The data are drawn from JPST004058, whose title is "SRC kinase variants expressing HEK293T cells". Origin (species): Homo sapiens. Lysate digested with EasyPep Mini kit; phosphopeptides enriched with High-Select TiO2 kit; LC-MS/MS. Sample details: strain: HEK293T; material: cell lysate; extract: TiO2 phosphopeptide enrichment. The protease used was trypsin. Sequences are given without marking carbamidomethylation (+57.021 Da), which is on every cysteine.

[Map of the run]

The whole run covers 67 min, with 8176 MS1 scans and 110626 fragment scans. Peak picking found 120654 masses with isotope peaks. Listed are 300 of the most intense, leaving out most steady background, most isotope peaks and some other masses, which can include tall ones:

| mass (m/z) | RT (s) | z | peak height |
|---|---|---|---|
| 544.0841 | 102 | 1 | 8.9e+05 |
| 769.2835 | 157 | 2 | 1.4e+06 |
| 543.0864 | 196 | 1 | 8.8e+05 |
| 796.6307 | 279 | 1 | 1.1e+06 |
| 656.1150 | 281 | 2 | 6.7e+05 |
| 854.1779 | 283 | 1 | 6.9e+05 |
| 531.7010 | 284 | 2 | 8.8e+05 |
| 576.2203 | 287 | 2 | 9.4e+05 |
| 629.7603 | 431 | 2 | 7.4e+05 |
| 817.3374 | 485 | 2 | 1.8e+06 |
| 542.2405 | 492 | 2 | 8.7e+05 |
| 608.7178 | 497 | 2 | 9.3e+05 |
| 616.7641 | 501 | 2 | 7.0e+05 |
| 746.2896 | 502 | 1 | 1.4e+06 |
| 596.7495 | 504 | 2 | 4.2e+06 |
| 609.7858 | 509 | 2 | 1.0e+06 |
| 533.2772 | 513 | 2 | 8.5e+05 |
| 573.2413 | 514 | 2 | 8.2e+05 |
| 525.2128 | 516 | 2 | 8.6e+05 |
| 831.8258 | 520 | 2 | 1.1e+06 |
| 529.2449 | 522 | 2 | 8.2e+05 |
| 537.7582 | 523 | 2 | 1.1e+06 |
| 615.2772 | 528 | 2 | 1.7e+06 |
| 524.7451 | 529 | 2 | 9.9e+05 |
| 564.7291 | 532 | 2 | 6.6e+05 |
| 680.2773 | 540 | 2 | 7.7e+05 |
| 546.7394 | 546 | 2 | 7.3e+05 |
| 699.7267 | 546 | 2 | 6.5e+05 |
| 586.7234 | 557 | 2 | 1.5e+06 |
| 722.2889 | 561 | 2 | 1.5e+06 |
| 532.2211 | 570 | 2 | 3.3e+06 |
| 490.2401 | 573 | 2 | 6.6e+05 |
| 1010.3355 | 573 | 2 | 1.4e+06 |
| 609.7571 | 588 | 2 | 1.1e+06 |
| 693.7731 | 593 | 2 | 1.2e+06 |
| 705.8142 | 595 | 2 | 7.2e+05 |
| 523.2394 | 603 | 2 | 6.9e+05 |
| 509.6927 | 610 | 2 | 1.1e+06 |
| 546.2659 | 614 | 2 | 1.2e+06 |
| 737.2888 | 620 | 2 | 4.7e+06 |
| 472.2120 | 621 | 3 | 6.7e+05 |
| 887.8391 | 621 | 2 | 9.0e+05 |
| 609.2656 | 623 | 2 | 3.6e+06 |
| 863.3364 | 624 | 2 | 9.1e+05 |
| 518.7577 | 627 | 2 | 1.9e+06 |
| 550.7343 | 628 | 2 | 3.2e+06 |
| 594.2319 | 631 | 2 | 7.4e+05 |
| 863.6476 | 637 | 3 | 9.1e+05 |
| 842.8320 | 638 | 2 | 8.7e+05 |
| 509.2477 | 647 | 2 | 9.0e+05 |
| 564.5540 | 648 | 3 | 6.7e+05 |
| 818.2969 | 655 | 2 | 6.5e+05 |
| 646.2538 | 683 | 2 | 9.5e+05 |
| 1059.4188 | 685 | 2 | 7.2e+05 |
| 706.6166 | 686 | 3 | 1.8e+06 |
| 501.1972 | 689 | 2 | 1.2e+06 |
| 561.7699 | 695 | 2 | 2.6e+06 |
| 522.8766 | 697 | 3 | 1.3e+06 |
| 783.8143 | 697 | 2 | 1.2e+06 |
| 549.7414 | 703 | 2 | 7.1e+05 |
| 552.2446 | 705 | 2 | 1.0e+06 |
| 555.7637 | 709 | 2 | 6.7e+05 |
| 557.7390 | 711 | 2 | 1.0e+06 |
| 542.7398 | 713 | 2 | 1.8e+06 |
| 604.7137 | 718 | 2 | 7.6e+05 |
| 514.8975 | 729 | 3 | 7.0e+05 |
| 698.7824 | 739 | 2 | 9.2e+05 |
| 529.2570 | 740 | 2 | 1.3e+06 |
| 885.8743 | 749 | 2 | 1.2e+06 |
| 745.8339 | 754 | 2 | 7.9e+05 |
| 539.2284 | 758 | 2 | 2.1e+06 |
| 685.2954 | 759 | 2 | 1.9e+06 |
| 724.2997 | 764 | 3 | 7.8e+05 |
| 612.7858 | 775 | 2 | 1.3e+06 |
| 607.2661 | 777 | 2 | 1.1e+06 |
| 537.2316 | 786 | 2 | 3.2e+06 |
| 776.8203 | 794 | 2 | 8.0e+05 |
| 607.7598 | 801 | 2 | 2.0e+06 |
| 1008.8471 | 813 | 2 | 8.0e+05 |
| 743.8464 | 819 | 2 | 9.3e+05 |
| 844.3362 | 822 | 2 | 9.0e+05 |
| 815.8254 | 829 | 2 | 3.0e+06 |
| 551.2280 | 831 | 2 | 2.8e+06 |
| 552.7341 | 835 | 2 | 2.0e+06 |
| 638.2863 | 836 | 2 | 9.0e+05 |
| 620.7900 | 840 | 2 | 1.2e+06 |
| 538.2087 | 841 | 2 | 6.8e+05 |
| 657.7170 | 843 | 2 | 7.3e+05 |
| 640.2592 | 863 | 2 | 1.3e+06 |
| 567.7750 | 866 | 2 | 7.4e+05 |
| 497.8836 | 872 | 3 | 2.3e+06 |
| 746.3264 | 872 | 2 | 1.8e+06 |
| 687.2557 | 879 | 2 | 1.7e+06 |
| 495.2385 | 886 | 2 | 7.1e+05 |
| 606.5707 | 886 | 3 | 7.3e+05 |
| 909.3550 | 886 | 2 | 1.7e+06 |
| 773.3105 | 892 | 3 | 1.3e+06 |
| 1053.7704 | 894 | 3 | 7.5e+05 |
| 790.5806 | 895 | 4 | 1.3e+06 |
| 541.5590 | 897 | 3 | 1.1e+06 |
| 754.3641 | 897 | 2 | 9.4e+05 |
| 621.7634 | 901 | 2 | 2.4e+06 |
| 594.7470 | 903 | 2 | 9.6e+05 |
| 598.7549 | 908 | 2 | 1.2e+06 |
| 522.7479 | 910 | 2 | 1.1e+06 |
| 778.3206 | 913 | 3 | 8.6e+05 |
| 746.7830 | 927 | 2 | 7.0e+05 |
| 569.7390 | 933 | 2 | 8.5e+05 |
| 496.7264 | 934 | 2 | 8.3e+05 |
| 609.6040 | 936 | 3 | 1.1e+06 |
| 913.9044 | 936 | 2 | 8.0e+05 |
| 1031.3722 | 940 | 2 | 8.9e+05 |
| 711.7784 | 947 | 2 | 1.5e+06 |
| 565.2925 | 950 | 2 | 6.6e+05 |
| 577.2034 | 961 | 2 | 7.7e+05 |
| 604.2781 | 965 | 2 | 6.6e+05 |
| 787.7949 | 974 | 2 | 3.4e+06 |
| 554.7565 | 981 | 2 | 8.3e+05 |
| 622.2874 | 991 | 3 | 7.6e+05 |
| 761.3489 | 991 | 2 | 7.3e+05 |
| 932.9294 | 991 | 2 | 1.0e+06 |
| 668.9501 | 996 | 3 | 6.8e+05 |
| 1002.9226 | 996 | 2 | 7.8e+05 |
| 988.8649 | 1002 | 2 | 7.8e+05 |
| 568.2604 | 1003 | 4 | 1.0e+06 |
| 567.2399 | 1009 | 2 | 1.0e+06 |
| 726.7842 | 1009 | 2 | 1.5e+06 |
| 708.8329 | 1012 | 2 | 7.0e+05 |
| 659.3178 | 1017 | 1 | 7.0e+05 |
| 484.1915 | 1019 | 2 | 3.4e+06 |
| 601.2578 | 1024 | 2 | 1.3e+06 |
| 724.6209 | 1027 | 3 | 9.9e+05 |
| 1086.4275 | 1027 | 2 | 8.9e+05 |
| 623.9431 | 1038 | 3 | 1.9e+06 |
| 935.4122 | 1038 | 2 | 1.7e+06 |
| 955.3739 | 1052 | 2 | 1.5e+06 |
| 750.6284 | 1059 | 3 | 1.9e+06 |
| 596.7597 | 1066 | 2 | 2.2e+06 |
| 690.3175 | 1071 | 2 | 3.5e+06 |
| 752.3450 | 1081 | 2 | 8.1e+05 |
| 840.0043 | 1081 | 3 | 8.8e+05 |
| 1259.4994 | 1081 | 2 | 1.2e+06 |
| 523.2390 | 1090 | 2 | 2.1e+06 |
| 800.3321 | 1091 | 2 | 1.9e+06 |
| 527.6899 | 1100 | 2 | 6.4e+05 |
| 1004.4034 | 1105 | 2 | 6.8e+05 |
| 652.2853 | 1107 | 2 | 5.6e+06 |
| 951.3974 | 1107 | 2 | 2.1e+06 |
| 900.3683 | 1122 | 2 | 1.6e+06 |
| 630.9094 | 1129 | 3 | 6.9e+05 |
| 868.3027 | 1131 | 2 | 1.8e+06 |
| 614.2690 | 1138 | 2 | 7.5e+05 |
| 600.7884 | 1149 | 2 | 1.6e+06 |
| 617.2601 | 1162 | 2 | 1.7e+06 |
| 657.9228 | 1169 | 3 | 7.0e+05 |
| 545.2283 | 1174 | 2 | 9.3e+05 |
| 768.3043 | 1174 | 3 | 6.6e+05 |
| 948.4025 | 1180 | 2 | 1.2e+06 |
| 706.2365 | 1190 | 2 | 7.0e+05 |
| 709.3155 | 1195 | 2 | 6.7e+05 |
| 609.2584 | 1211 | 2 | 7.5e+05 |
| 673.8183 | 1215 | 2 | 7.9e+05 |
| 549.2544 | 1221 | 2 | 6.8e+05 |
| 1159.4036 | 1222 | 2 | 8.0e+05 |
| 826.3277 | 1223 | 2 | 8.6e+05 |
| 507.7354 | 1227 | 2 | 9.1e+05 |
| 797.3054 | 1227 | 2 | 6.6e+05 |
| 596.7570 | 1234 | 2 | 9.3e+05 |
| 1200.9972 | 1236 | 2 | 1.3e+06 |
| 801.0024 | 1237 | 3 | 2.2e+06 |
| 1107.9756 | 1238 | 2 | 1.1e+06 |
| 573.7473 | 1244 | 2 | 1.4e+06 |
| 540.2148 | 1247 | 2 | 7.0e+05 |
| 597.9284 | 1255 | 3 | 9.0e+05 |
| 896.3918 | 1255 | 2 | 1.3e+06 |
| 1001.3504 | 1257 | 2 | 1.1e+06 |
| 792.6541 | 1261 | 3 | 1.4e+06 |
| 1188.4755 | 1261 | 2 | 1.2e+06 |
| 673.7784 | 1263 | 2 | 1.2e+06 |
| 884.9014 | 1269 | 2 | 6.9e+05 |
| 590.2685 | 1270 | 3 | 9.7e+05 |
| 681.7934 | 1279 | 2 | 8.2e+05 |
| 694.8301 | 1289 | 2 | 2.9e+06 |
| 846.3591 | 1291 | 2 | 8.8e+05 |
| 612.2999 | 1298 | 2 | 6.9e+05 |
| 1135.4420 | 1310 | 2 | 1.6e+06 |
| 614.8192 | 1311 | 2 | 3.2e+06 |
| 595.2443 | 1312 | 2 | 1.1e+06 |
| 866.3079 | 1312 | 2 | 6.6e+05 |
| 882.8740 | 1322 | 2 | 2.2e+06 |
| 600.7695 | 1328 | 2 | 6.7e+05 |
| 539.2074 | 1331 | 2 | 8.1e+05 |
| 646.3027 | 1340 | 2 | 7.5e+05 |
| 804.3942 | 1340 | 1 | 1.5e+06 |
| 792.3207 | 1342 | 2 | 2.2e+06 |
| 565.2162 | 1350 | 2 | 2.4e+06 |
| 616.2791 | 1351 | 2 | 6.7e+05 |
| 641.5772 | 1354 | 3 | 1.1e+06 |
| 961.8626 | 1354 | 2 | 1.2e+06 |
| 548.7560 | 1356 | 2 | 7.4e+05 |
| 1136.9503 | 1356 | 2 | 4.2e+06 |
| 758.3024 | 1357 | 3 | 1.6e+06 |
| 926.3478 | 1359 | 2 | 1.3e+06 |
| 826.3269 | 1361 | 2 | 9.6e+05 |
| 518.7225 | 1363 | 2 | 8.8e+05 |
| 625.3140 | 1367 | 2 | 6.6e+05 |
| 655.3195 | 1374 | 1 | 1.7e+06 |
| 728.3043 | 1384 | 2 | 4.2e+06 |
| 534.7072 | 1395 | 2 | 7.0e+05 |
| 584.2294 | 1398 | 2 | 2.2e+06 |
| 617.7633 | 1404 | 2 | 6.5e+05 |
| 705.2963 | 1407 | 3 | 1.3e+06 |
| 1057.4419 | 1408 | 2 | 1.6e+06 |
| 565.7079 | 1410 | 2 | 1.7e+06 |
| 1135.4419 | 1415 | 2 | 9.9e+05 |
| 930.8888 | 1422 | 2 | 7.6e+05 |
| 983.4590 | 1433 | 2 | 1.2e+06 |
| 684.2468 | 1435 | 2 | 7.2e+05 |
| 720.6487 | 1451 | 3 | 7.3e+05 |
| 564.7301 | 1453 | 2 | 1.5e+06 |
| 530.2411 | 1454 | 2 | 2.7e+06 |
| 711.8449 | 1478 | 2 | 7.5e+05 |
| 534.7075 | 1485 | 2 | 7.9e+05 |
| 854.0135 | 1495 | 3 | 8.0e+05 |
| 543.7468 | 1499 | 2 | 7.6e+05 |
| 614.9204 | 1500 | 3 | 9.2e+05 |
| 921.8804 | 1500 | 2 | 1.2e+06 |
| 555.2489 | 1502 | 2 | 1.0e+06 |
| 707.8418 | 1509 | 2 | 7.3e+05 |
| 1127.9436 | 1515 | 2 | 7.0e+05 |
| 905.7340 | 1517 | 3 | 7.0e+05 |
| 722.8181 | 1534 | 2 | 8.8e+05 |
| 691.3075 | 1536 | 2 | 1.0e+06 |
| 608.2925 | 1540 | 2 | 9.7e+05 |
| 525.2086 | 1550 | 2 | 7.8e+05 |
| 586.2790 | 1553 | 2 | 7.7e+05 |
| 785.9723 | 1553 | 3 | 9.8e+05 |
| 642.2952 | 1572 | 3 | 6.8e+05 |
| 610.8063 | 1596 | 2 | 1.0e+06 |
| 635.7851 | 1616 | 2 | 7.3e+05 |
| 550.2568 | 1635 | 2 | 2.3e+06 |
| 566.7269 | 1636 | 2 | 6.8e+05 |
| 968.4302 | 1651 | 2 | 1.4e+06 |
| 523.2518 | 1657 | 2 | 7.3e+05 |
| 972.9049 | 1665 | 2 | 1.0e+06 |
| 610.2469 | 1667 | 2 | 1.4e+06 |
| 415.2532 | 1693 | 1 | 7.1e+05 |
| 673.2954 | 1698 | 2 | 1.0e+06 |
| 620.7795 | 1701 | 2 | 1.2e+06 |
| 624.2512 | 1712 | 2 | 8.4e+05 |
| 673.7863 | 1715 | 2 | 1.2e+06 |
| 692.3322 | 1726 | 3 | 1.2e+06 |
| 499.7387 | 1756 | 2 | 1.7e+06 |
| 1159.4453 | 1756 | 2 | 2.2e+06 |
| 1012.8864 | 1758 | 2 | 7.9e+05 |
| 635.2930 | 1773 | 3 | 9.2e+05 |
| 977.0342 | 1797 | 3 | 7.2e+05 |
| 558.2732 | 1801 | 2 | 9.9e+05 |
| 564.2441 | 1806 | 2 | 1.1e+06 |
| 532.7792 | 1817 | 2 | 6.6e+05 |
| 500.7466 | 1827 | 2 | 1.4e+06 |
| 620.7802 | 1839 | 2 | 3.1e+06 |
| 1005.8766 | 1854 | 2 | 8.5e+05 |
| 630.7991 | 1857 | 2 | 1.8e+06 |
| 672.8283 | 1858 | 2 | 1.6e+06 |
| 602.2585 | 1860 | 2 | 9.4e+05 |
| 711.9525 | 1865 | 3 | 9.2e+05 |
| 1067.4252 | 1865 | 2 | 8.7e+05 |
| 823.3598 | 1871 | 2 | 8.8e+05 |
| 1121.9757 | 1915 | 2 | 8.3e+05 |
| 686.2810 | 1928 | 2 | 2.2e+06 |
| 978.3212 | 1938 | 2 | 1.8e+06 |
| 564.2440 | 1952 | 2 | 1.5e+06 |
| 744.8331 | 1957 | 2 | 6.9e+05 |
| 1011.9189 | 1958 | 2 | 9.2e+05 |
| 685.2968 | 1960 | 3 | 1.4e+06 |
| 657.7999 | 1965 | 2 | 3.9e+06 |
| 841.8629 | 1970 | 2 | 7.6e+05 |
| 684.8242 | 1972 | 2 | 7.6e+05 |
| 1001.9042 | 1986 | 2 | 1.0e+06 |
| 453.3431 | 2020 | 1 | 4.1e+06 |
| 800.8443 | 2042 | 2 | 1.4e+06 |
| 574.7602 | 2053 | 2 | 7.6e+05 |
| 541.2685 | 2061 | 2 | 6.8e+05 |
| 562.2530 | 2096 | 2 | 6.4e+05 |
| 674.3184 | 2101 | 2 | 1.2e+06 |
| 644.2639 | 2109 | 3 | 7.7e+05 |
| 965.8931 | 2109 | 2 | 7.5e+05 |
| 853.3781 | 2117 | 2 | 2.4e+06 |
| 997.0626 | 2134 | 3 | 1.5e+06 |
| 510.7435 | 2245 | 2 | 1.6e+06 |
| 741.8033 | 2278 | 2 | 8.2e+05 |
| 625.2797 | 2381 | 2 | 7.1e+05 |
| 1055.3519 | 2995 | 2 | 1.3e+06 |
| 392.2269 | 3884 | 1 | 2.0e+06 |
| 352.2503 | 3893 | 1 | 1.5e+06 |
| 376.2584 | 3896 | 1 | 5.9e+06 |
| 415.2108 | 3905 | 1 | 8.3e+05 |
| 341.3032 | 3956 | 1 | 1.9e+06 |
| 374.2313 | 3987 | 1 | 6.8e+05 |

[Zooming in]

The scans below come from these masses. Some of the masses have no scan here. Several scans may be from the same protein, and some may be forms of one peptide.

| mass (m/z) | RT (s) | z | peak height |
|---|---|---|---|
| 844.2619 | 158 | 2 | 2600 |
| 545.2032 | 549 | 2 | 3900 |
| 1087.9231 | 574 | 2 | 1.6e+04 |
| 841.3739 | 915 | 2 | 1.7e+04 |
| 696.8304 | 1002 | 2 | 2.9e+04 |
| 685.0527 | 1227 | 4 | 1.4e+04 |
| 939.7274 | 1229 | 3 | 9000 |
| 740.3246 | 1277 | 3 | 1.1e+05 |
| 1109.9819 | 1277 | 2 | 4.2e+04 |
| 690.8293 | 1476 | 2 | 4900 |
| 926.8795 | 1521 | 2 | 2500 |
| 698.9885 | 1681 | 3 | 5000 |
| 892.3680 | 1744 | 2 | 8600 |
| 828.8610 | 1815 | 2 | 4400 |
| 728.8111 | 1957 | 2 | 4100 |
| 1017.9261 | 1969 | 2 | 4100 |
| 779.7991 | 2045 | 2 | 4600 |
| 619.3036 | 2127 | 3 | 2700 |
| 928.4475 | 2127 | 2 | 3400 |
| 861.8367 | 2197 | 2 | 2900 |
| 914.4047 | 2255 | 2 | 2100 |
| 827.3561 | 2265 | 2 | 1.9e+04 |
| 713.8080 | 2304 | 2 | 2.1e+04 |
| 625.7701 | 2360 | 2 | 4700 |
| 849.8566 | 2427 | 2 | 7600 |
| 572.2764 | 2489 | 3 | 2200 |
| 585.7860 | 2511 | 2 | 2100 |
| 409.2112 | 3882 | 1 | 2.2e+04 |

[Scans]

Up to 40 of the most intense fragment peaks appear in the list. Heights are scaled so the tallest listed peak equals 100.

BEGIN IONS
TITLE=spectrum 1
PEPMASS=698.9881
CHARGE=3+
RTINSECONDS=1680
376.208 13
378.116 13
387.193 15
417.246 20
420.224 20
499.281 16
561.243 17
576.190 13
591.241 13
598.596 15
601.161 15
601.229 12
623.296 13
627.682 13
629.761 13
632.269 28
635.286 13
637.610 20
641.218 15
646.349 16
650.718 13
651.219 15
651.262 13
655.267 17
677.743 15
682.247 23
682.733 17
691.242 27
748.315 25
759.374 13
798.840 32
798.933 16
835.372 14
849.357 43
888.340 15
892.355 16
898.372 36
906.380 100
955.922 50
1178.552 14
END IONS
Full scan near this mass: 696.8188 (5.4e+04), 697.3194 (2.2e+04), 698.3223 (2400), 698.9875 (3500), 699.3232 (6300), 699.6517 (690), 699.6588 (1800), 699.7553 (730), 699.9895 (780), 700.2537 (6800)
Fragment assignments: {"376.21": "y7++", "387.19": "y4-NH3", "499.28": "b5", "601.16": "Y(ph)QND internal", "637.61": "y17+++", "748.32": "y13++", "798.84": "y14++", "849.36": "y15++", "906.38": "y16++", "955.92": "y17++", "1178.55": "y11-NH3"}
Best hit: ALVNTTGY(ph)QNDSPLHDAAK 85% or something unlisted 15%

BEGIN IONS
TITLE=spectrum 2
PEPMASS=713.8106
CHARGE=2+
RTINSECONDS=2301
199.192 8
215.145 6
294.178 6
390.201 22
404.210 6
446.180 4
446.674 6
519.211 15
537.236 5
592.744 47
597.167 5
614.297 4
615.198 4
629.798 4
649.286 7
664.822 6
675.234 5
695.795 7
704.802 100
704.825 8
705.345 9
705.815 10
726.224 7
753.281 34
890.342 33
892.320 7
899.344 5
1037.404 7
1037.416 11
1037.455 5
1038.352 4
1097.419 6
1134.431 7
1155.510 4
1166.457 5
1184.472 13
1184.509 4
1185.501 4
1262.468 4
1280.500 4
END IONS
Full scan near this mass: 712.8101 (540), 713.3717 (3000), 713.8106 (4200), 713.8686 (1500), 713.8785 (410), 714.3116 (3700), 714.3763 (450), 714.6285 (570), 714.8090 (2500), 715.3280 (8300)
Fragment assignments: {"294.18": "y2", "390.20": "b3", "519.21": "y7++", "592.74": "y8++", "597.17": "HY(ph)SE internal", "615.20": "FHY(ph)S internal", "649.29": "y9++", "664.82": "precursor-H3PO4++", "675.23": "FFHY(ph) internal", "704.80": "precursor-H2O++", "753.28": "y5", "890.34": "y6", "899.34": "b6-H2O", "1037.42": "y7", "1166.46": "y8-H2O", "1184.47": "y8", "1262.47": "b9-H2O", "1280.50": "b9"}
Best hit: EIFFHY(ph)SEFK 99%

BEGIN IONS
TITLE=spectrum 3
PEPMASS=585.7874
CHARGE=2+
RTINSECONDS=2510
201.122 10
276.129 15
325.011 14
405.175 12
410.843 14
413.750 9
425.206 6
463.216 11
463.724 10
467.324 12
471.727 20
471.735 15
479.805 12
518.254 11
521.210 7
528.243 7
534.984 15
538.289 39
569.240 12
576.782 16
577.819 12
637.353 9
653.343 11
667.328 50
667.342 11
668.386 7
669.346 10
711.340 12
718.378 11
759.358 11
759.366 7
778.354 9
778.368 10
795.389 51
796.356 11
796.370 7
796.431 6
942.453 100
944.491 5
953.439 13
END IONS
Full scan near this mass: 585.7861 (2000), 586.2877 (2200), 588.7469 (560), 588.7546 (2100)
Fragment assignments: {"201.12": "a2", "405.18": "FQE internal", "425.21": "y3", "463.22": "y7-NH3++", "471.74": "y7++", "538.29": "y4", "576.78": "precursor-H2O++", "667.33": "y5", "778.37": "y6-NH3", "795.39": "y6", "942.45": "y7"}
Best hit: DIFQEIYDK 99%

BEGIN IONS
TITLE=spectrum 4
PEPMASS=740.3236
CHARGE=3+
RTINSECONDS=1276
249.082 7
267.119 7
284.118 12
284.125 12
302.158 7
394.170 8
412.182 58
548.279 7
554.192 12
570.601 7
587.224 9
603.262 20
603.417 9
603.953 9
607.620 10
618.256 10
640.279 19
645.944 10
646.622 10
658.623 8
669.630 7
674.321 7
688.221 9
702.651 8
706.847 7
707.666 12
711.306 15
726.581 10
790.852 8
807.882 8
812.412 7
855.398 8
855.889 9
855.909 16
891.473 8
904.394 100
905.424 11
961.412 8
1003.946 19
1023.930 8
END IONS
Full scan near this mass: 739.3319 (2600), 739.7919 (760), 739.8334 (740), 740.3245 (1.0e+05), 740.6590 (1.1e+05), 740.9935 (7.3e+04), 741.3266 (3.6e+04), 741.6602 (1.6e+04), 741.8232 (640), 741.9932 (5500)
Fragment assignments: {"284.13": "b3", "394.17": "b4-H2O", "412.18": "b4", "640.28": "b6", "669.63": "y19+++", "706.85": "y14++", "707.67": "precursor-H3PO4+++", "812.41": "y8-NH3", "855.40": "y17-H3PO4++", "904.39": "y17++", "1003.95": "y19++"}
Best hit: DPAQPMS(ph)PGEATQSGARPADR 90%

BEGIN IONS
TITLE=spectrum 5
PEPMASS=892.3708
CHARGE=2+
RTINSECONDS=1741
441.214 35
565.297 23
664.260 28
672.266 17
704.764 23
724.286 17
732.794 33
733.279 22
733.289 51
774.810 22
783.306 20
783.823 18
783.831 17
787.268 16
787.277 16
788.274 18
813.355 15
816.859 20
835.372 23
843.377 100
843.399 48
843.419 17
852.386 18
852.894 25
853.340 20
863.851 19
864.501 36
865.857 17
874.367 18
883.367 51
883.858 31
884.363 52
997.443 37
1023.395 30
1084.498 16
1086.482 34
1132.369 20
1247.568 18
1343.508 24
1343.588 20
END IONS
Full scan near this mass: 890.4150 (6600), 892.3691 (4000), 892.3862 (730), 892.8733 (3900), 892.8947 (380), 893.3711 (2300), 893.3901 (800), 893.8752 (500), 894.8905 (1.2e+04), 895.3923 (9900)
Fragment assignments: {"441.21": "y3", "664.26": "y9++", "672.27": "b10++", "724.29": "y10-NH3++", "732.79": "y10++", "733.29": "y10++ 13C", "774.81": "y11-NH3++", "783.31": "y11++", "787.28": "b6", "843.38": "precursor-H3PO4++", "883.37": "precursor-H2O++", "883.86": "precursor-NH3++", "884.36": "precursor-NH3++ 13C", "997.44": "y7", "1343.51": "b10"}
Best hit: AFTHYS(ph)TY(ph)VLHER 55% or AFTHY(ph)STY(ph)VLHER 35%

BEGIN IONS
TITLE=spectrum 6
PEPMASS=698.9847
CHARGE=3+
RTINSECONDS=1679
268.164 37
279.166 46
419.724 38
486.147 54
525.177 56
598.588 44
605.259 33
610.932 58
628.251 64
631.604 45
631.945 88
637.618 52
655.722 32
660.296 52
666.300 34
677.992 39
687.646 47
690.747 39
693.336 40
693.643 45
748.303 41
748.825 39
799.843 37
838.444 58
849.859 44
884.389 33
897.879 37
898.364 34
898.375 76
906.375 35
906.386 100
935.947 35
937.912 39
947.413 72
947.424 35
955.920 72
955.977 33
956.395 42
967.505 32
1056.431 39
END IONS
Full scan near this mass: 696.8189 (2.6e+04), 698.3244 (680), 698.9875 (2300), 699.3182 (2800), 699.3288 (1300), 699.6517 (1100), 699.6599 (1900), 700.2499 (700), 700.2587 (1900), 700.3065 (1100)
Same precursor as scan 1 and at about the same time. The peaks in common include scan 1's y16++, y17++ and y17+++.
Fragment assignments: {"419.72": "y8++", "637.62": "y17+++", "838.44": "y8", "897.88": "y16-NH3++", "898.38": "y16-NH3++ 13C", "906.39": "y16++", "947.41": "y17-NH3++", "955.92": "y17++"}
Best hit: ALVNTTGY(ph)QNDSPLHDAAK 60% or something unlisted 40%

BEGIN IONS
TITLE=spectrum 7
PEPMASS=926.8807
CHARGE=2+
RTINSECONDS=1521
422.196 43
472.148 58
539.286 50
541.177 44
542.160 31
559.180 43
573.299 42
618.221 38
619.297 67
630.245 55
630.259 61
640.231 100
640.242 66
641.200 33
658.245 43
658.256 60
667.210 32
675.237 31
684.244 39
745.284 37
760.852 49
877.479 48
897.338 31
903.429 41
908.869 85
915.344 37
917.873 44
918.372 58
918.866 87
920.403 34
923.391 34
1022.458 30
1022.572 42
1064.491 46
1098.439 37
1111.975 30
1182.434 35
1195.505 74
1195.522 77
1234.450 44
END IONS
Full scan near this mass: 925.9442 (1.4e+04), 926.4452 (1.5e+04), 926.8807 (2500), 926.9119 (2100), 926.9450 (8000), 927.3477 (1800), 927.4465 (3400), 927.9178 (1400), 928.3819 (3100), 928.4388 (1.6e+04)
Fragment assignments: {"472.15": "b3", "541.18": "b4-H2O", "559.18": "b4", "619.30": "y5", "640.24": "b5-H2O", "658.25": "b5", "745.28": "b6", "915.34": "b8-H2O", "917.87": "precursor-H2O++", "918.37": "precursor-NH3++", "918.87": "precursor-NH3++ 13C", "920.40": "y8", "1195.51": "y11", "1234.45": "b11"}
Best hit: LY(ph)DSVSSTDGEDSLER 90%

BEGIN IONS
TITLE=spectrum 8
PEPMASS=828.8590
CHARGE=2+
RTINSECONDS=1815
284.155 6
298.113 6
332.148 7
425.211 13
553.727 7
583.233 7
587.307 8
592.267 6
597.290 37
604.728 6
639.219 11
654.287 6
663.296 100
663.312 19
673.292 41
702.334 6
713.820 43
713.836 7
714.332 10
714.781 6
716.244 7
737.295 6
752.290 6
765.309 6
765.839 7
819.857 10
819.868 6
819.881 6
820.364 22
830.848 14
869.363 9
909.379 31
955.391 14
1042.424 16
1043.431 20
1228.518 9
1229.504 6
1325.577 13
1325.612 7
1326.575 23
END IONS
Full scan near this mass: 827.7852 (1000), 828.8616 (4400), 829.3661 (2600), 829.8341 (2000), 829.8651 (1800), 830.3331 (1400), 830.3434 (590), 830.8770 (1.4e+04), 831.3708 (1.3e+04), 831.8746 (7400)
Fragment assignments: {"332.15": "b3", "425.21": "y3", "597.29": "b6-H2O", "654.29": "y11-H2O++", "663.30": "y11++", "702.33": "b7", "713.82": "y12++", "819.86": "precursor-H2O++", "955.39": "y7", "1042.42": "y8", "1043.43": "y8 13C", "1228.52": "y10", "1325.58": "y11"}
Best hit: TETPSVSSSLY(ph)SYR 70% or TETPSVSSSLYSY(ph)R 5% or TETPSVSSS(ph)LYSYR 5% or something unlisted 20%

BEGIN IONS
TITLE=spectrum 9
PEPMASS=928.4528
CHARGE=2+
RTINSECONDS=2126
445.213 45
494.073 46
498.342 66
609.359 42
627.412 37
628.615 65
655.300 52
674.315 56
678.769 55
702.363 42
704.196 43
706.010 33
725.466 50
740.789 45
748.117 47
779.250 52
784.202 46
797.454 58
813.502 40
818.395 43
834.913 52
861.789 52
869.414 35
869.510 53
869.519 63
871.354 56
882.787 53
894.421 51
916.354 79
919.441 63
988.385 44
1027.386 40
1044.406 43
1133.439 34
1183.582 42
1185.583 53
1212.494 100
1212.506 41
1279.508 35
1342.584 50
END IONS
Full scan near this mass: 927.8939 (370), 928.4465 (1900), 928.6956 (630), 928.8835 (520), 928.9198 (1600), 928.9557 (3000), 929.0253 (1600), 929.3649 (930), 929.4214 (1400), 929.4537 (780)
Fragment assignments: {"445.21": "b4", "498.34": "y4", "655.30": "b6-H2O", "725.47": "y6", "869.52": "y8", "916.35": "b7", "919.44": "precursor-H2O++", "1027.39": "b9-NH3", "1044.41": "b9", "1183.58": "y10", "1212.49": "b11-H2O"}
Best hit: STQQDIY(ph)AGSVQPILR 90%

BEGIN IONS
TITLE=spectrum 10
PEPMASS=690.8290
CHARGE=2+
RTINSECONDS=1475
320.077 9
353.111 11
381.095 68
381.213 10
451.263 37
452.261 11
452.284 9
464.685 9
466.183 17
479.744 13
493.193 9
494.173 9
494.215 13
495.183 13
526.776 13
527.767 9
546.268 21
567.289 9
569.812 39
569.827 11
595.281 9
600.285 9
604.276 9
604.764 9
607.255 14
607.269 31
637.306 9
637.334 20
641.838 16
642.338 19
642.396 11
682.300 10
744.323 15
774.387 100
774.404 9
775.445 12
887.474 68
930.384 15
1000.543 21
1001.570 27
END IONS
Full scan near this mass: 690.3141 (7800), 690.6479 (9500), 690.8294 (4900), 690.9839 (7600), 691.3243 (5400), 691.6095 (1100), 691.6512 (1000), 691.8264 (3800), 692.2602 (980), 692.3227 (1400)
Fragment assignments: {"381.10": "b2", "451.26": "y3", "466.18": "a3", "494.17": "b3", "607.27": "b4", "637.33": "y5", "641.84": "precursor-H3PO4++", "642.34": "precursor-H3PO4++ 13C", "682.30": "precursor-NH3++", "744.32": "b5", "774.39": "y6", "887.47": "y7", "930.38": "b7", "1000.54": "y8"}
Best hit: Y(ph)HIIHADIYR 99%

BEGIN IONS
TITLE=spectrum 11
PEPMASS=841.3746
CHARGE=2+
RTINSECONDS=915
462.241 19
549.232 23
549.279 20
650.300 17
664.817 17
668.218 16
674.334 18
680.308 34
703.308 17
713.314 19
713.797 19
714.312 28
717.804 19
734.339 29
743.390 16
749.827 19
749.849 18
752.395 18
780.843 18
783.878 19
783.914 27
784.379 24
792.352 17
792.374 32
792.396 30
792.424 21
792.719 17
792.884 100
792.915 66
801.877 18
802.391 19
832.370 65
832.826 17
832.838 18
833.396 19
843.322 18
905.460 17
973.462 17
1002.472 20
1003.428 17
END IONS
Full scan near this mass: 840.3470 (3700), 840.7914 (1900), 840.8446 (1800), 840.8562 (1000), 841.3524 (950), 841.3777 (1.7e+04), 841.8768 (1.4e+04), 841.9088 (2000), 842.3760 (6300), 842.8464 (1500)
Fragment assignments: {"664.82": "y13-H2O++", "792.37": "precursor-H3PO4++", "832.37": "precursor-H2O++"}
Best hit: S(ph)PAPGAPTRS(ph)PSTPAK 15% or SPAPGAPTRS(ph)PST(ph)PAK 10% or SPAPGAPTRS(ph)PS(ph)TPAK 10% or S(ph)PAPGAPTRSPS(ph)TPAK 5% or something unlisted 60%

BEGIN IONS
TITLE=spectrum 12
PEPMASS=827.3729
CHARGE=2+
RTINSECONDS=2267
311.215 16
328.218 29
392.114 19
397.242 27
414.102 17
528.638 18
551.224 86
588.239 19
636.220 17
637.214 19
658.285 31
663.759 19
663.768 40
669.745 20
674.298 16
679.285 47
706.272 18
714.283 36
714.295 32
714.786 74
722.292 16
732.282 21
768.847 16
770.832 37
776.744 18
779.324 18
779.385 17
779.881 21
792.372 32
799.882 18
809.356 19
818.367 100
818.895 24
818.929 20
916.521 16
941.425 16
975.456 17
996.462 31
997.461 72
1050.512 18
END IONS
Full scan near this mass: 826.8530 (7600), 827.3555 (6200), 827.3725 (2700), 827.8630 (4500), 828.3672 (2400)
Fragment assignments: {"328.22": "b3", "397.24": "b4-H2O", "551.22": "y4", "658.29": "b5", "663.76": "y10++", "679.29": "y5", "714.28": "y11++", "770.83": "y12++", "792.37": "y6", "818.37": "precursor-H2O++", "975.46": "b8", "996.46": "y8"}
Best hit: LLTSY(ph)GFIQCSER 95%

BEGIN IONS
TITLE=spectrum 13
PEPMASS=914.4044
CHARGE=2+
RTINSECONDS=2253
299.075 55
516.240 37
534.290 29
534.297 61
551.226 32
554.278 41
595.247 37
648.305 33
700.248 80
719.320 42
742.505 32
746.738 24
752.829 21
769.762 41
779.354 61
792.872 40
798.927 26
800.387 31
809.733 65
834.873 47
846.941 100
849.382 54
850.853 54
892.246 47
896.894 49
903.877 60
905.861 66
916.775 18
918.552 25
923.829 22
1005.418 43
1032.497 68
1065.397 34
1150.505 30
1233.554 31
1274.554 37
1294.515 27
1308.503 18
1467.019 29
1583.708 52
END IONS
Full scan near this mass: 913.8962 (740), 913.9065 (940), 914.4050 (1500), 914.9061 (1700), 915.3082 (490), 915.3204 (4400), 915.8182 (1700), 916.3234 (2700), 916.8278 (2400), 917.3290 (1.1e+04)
Fragment assignments: {"534.29": "y5", "551.23": "y9-H2O++", "595.25": "b5", "1005.42": "y8", "1065.40": "b8", "1583.71": "y13"}
Best hit: DQFGFINY(ph)EVGDSKK picked at isotope +1 75% or something unlisted 25%

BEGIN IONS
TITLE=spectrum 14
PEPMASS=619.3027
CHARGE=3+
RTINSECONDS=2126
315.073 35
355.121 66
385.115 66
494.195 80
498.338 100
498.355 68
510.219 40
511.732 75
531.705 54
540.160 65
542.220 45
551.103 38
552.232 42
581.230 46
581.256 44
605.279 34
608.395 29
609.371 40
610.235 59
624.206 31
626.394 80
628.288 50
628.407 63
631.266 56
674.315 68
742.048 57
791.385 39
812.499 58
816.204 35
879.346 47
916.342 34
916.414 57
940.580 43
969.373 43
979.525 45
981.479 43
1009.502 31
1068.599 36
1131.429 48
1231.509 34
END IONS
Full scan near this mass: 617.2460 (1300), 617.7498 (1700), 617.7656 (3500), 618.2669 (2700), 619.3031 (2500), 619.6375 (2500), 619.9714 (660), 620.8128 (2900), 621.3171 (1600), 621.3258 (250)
Fragment assignments: {"498.34": "y4", "542.22": "b5-H2O", "609.37": "y5-NH3", "626.39": "y5", "812.50": "y7", "916.34": "b7", "969.37": "b8-H2O", "1131.43": "b10"}
Best hit: STQQDIY(ph)AGSVQPILR 70% or S(ph)TQQDIYAGSVQPILR 15% or ST(ph)QQDIYAGSVQPILR 5%

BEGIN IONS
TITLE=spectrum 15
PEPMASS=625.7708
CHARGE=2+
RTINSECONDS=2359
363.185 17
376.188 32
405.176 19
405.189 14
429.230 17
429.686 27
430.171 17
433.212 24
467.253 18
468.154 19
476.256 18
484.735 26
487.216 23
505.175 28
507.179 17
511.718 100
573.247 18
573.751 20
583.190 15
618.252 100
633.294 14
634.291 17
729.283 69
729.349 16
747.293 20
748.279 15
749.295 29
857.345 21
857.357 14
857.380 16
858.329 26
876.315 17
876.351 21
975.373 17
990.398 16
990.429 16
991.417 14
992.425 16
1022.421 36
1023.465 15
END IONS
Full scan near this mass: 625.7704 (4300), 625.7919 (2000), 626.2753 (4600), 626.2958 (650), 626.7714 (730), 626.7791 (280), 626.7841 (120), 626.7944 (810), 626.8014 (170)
Compared with scan 3, this peptide measures about 79.97 Da heavier. Shifted by that mass, divided by the ion's charge: scan 3's y3 to 505.18, y4 to 618.25, y5 to 747.29, y7 to 1022.42, y7++ to 511.72.
Fragment assignments: {"376.19": "b3", "405.18": "FQE internal", "487.22": "b4-NH3", "505.18": "y3", "511.72": "y7++", "618.25": "y4", "633.29": "b5", "729.28": "y5-H2O", "729.35": "b6-NH3", "747.29": "y5", "857.35": "y6-H2O", "858.33": "y6-NH3", "1022.42": "y7"}
Best hit: DIFQEIY(ph)DK 99%

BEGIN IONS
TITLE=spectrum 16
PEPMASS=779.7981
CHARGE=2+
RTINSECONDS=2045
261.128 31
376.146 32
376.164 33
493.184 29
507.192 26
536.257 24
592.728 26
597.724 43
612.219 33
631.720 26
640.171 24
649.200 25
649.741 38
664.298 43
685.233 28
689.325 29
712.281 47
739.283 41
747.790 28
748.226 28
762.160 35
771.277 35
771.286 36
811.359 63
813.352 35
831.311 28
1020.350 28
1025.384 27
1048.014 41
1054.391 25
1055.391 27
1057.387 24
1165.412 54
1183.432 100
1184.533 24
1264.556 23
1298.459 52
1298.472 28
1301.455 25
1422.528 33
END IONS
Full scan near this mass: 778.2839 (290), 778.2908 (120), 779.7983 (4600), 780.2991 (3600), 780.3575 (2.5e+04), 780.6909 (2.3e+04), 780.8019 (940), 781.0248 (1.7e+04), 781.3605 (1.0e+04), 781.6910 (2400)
Fragment assignments: {"261.13": "b2", "376.15": "b3", "649.74": "y9++", "664.30": "y5", "747.79": "precursor-CH4SO++", "748.23": "b5", "771.29": "precursor-NH3++", "811.36": "y6", "1054.39": "y7", "1055.39": "y7 13C", "1165.41": "y8-H2O", "1183.43": "y8", "1298.46": "y9"}
Best hit: M(ox)LDEY(ph)FEEQMK 99%

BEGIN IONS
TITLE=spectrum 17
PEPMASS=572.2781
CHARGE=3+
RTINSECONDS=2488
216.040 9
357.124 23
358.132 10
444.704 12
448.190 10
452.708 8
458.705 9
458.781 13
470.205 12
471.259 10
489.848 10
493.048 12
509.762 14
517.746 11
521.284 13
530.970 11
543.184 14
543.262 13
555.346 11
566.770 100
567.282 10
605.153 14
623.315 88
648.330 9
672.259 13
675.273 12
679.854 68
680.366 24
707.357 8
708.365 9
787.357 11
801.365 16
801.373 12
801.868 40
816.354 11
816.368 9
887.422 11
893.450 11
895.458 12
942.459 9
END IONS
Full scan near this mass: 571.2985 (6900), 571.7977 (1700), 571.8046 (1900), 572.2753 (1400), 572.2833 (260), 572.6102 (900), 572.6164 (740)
Fragment assignments: {"357.12": "b2", "452.71": "y8++", "470.21": "b3", "543.26": "y4-NH3", "566.77": "y10++", "623.32": "y11++", "679.85": "y12++", "801.37": "y13++", "816.35": "y7-NH3"}
Best hit: LY(ph)LIDLAGSEDNRR 90%

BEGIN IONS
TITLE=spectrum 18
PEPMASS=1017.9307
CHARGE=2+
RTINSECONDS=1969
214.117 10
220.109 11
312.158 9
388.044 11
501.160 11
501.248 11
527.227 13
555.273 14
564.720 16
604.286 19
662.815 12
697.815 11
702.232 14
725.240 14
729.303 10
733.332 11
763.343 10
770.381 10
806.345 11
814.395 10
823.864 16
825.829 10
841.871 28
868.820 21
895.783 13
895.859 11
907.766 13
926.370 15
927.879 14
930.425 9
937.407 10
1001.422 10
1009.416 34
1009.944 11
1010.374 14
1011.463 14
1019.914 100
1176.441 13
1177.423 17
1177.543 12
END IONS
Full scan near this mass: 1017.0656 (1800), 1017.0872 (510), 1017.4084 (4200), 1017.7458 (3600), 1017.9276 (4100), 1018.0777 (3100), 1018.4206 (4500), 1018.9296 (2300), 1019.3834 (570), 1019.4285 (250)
Fragment assignments: {"729.30": "b7-NH3", "1009.42": "precursor-NH3++", "1176.44": "y9"}
Best hit: ALMAMNNLSENY(ph)ENQGR 45% or ALMAMNNLS(ph)ENYENQGR 15% or something unlisted 40%

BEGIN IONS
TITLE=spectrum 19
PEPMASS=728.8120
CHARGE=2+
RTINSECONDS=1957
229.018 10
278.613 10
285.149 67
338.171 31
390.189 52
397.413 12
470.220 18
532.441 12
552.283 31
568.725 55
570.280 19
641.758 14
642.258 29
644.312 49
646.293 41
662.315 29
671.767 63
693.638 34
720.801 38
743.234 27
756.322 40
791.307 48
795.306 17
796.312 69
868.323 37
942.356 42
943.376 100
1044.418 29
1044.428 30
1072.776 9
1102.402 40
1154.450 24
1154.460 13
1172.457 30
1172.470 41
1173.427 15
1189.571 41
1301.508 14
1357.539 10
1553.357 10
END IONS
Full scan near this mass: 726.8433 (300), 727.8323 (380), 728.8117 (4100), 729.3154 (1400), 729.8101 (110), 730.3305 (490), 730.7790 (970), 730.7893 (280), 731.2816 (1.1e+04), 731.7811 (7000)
Fragment assignments: {"552.28": "y4", "641.76": "y9-H2O++", "642.26": "y9-NH3++", "644.31": "b6-H2O", "662.32": "b6", "795.31": "y5", "1102.40": "b9-NH3", "1154.46": "y8-H2O", "1172.47": "y8", "1357.54": "y10"}
Best hit: VGQETFY(ph)DVYR 90%

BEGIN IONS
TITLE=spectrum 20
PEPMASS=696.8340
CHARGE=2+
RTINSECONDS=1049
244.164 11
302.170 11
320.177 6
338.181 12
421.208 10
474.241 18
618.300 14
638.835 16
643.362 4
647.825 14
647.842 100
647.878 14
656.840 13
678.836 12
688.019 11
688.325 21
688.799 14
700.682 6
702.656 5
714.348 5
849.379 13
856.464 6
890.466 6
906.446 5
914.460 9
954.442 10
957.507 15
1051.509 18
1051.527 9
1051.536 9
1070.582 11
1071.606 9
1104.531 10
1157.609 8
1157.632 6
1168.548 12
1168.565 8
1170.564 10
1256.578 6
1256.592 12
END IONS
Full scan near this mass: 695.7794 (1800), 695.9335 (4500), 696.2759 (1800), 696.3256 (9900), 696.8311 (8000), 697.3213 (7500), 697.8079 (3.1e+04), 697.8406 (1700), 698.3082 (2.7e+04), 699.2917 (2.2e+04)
Fragment assignments: {"244.16": "y2", "302.17": "SLT internal", "320.18": "b3-H2O", "338.18": "b3", "647.84": "precursor-H3PO4++", "688.33": "precursor-NH3++", "849.38": "y7-H2O", "856.46": "y8-H3PO4", "954.44": "y8", "957.51": "y9-H3PO4", "1051.51": "b10-H3PO4", "1070.58": "y10-H3PO4", "1157.61": "y11-H3PO4", "1168.57": "y10"}
Best hit: HSLTSQSQIS(ph)PK 60% or HSLTSQS(ph)QISPK 15% or HSLTS(ph)QSQISPK 10%

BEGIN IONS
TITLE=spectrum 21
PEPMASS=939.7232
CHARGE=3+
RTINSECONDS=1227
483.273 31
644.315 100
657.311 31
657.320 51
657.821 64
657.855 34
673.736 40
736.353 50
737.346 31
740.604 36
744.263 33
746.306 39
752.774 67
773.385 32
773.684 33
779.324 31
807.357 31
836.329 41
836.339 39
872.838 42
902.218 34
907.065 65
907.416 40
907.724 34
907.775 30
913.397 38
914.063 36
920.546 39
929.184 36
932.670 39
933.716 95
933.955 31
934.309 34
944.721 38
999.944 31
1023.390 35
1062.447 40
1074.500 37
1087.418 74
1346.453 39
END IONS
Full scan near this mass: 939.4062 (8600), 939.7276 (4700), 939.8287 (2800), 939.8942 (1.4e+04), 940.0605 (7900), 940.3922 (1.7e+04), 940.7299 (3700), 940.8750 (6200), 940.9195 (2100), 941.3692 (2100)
Fragment assignments: {"483.27": "b4-H3PO4", "644.32": "y6", "657.32": "y14++", "657.82": "y14++ 13C", "673.74": "b11++", "736.35": "y16++", "744.26": "b13-NH3++", "752.77": "b13++", "836.33": "b7-H3PO4", "907.07": "precursor-H3PO4+++", "933.72": "precursor-H2O+++", "934.31": "b7", "1023.39": "b20++", "1074.50": "y11", "1087.42": "b21++", "1346.45": "b11"}
Best hit: RKS(ph)EDGT(ph)PAEDGTPAATGGSQPPSMGR 90%

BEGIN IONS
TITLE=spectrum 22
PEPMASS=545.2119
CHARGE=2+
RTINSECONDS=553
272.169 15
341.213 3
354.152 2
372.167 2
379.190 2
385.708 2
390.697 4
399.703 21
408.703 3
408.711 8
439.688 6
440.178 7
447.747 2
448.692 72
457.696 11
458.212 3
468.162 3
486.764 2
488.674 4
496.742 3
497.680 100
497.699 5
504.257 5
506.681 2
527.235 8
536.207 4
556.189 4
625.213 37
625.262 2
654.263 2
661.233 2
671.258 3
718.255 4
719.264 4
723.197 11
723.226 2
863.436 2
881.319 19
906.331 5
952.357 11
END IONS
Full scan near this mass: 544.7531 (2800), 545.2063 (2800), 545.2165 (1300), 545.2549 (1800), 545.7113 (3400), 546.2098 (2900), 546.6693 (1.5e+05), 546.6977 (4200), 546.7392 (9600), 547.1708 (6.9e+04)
Fragment assignments: {"354.15": "b3-H2O", "372.17": "b3", "536.21": "precursor-H2O++", "654.26": "b6-H2O", "661.23": "y4", "718.26": "y5", "881.32": "y6", "952.36": "y7"}
Best hit: HAYGDQY(ph)R 90%

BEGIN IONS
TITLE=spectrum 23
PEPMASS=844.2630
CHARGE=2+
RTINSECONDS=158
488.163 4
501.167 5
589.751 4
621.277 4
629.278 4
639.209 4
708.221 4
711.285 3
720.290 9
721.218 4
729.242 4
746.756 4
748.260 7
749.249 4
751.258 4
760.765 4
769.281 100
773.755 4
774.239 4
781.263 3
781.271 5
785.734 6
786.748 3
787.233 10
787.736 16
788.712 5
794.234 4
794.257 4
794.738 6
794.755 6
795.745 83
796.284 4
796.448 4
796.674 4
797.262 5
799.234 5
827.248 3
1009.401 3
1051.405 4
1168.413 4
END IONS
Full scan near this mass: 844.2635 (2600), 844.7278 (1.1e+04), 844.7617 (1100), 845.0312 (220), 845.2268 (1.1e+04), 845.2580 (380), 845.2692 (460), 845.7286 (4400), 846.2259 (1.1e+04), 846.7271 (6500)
Fragment assignments: no ion series assigned
Best hit: not identified

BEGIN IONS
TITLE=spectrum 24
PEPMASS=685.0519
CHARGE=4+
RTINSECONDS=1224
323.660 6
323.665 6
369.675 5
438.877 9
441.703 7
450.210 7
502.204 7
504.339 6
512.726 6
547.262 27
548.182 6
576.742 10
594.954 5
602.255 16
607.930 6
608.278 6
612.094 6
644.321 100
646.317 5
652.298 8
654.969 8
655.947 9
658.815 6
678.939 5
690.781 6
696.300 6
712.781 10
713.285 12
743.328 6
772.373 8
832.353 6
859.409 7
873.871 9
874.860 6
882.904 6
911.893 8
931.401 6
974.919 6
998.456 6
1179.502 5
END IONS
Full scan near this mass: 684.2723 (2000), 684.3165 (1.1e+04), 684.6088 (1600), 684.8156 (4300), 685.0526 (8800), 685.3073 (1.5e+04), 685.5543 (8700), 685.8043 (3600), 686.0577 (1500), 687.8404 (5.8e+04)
Fragment assignments: {"450.21": "y4", "547.26": "y5", "607.93": "b18+++", "644.32": "y6", "655.95": "b20+++", "712.78": "b13++", "713.29": "b13++ 13C", "772.37": "y7", "832.35": "b16++", "859.41": "y8", "873.87": "b17-H2O++", "931.40": "b19-NH3++", "974.92": "b20-NH3++", "998.46": "b21-H3PO4++", "1179.50": "b24-NH3++"}
Best hit: RKSEDGT(ph)PAEDGTPAATGGSQPPSMGR 45% or RKSEDGTPAEDGT(ph)PAATGGSQPPSMGR 25% or RKS(ph)EDGTPAEDGTPAATGGSQPPSMGR 20%

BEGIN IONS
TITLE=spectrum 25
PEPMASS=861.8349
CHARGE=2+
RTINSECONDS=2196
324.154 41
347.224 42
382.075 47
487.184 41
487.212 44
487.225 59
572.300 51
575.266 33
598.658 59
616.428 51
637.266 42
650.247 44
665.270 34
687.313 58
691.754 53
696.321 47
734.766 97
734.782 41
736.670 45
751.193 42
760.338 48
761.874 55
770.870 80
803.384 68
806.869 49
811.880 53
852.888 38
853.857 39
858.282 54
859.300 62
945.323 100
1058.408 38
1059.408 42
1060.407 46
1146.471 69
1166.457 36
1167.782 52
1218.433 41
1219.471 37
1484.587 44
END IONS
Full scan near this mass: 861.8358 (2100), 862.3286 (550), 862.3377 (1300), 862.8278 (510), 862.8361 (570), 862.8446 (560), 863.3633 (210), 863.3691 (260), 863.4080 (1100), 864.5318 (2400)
Fragment assignments: {"760.34": "y6-H2O", "858.28": "b7", "945.32": "b8", "1058.41": "b9", "1059.41": "b9 13C", "1060.41": "b9 13C2"}
Best hit: (ac)-ETSSMLS(ph)SLNDECK 35% or (ac)-ETSSMLSS(ph)LNDECK 10% or (ac)-ETSS(ph)MLSSLNDECK 10% or something unlisted 45%

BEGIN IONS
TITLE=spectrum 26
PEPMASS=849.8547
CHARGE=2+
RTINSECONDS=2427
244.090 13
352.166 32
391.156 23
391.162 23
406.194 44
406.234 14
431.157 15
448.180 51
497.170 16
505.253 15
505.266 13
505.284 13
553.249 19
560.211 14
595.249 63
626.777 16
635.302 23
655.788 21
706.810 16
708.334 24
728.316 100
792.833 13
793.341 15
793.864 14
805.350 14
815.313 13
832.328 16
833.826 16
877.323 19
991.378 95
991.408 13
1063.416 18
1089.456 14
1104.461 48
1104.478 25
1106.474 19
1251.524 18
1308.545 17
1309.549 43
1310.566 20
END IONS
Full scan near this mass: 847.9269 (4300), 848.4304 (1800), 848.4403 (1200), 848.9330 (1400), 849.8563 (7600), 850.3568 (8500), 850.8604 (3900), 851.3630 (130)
Fragment assignments: {"244.09": "b2", "352.17": "FGF internal", "391.16": "b3", "406.19": "y4", "431.16": "b4-NH3", "448.18": "b4", "505.27": "y5", "595.25": "b5", "708.33": "b6", "728.32": "y12++", "805.35": "b7-NH3", "877.32": "y7", "991.38": "y8", "1104.46": "y9", "1251.52": "y10", "1308.55": "y11"}
Best hit: DQFGFINY(ph)EVGDSK 99%

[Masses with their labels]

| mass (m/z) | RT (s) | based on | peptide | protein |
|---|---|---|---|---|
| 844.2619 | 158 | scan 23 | unassigned | - |
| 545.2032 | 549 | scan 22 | HAYGDQY(ph)R | IDH1 |
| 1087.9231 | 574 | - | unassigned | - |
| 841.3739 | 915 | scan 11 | S(ph)PAPGAPTRS(ph)PSTPAK (only a guess) | MYBBP1A, if the peptide is right |
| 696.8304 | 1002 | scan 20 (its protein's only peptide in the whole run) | HSLTSQSQIS(ph)PK (site uncertain) | CAPRIN2 (rests on one peptide) |
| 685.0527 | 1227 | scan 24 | RKSEDGT(ph)PAEDGTPAATGGSQPPSMGR (site uncertain) | MYBBP1A |
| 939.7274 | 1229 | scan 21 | RKS(ph)EDGT(ph)PAEDGTPAATGGSQPPSMGR | MYBBP1A |
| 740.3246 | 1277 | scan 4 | DPAQPMS(ph)PGEATQSGARPADR | MYBBP1A |
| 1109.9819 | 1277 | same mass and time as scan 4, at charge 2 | DPAQPMS(ph)PGEATQSGARPADR | MYBBP1A |
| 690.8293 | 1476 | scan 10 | Y(ph)HIIHADIYR | MARS1 |
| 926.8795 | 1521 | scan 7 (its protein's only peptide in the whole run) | LY(ph)DSVSSTDGEDSLER | PPP1R9A (rests on one peptide) |
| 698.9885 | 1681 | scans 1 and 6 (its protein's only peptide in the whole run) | ALVNTTGY(ph)QNDSPLHDAAK | BARD1 (rests on one peptide) |
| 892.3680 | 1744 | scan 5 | AFTHYS(ph)TY(ph)VLHER (site uncertain) | ZNF460 |
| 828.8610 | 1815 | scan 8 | TETPSVSSSLY(ph)SYR (site uncertain) | ALMS1 |
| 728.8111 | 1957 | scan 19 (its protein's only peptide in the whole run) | VGQETFY(ph)DVYR | UQCC5 (rests on one peptide) |
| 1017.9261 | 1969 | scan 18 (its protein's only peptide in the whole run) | ALMAMNNLSENY(ph)ENQGR (only a guess) | ARMCX2, if the peptide is right (rests on one peptide) |
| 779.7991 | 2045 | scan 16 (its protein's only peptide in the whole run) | M(ox)LDEY(ph)FEEQMK | DDX27 (rests on one peptide) |
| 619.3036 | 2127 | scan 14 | STQQDIY(ph)AGSVQPILR (site uncertain) | KIF22 |
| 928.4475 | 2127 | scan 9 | STQQDIY(ph)AGSVQPILR | KIF22 |
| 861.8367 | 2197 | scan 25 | (ac)-ETSSMLS(ph)SLNDECK (only a guess) | FAM83B, if the peptide is right |
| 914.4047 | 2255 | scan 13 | DQFGFINY(ph)EVGDSKK picked at isotope +1 (uncertain) | CSDE1, if the peptide is right |
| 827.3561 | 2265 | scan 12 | LLTSY(ph)GFIQCSER | CSDE1 |
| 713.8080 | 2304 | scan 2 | EIFFHY(ph)SEFK | CSDE1 |
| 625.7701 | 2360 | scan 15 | DIFQEIY(ph)DK | IDH1 |
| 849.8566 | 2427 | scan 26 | DQFGFINY(ph)EVGDSK | CSDE1 |
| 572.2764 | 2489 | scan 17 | LY(ph)LIDLAGSEDNRR | KIF22 |
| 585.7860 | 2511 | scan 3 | DIFQEIYDK | IDH1 |
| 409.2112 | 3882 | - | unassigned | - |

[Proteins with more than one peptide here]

- Scans 2, 12 and 26: 3 peptides of Cold shock domain-containing protein E1 (CSDE1, O75534). These scans cover residues 33-45, 208-217 and 683-696 of its 798 residues. Scan 13 may belong here too.
- Scans 3, 15 and 22: 2 peptides of Isocitrate dehydrogenase [NADP] cytoplasmic (IDH1, O75874). These scans cover residues 133-140 and 225-233 of its 414 residues.
- Scans 4, 21 and 24: 2 peptides of Myb-binding protein 1A (MYBBP1A, Q9BQG0). These scans cover residues 5-25 and 1184-1210 of its 1328 residues. Scan 11 may belong here too.
- Scans 9, 14 and 17: 2 peptides of Kinesin-like protein KIF22 (KIF22, Q14807). These scans cover residues 98-113 and 270-283 of its 665 residues.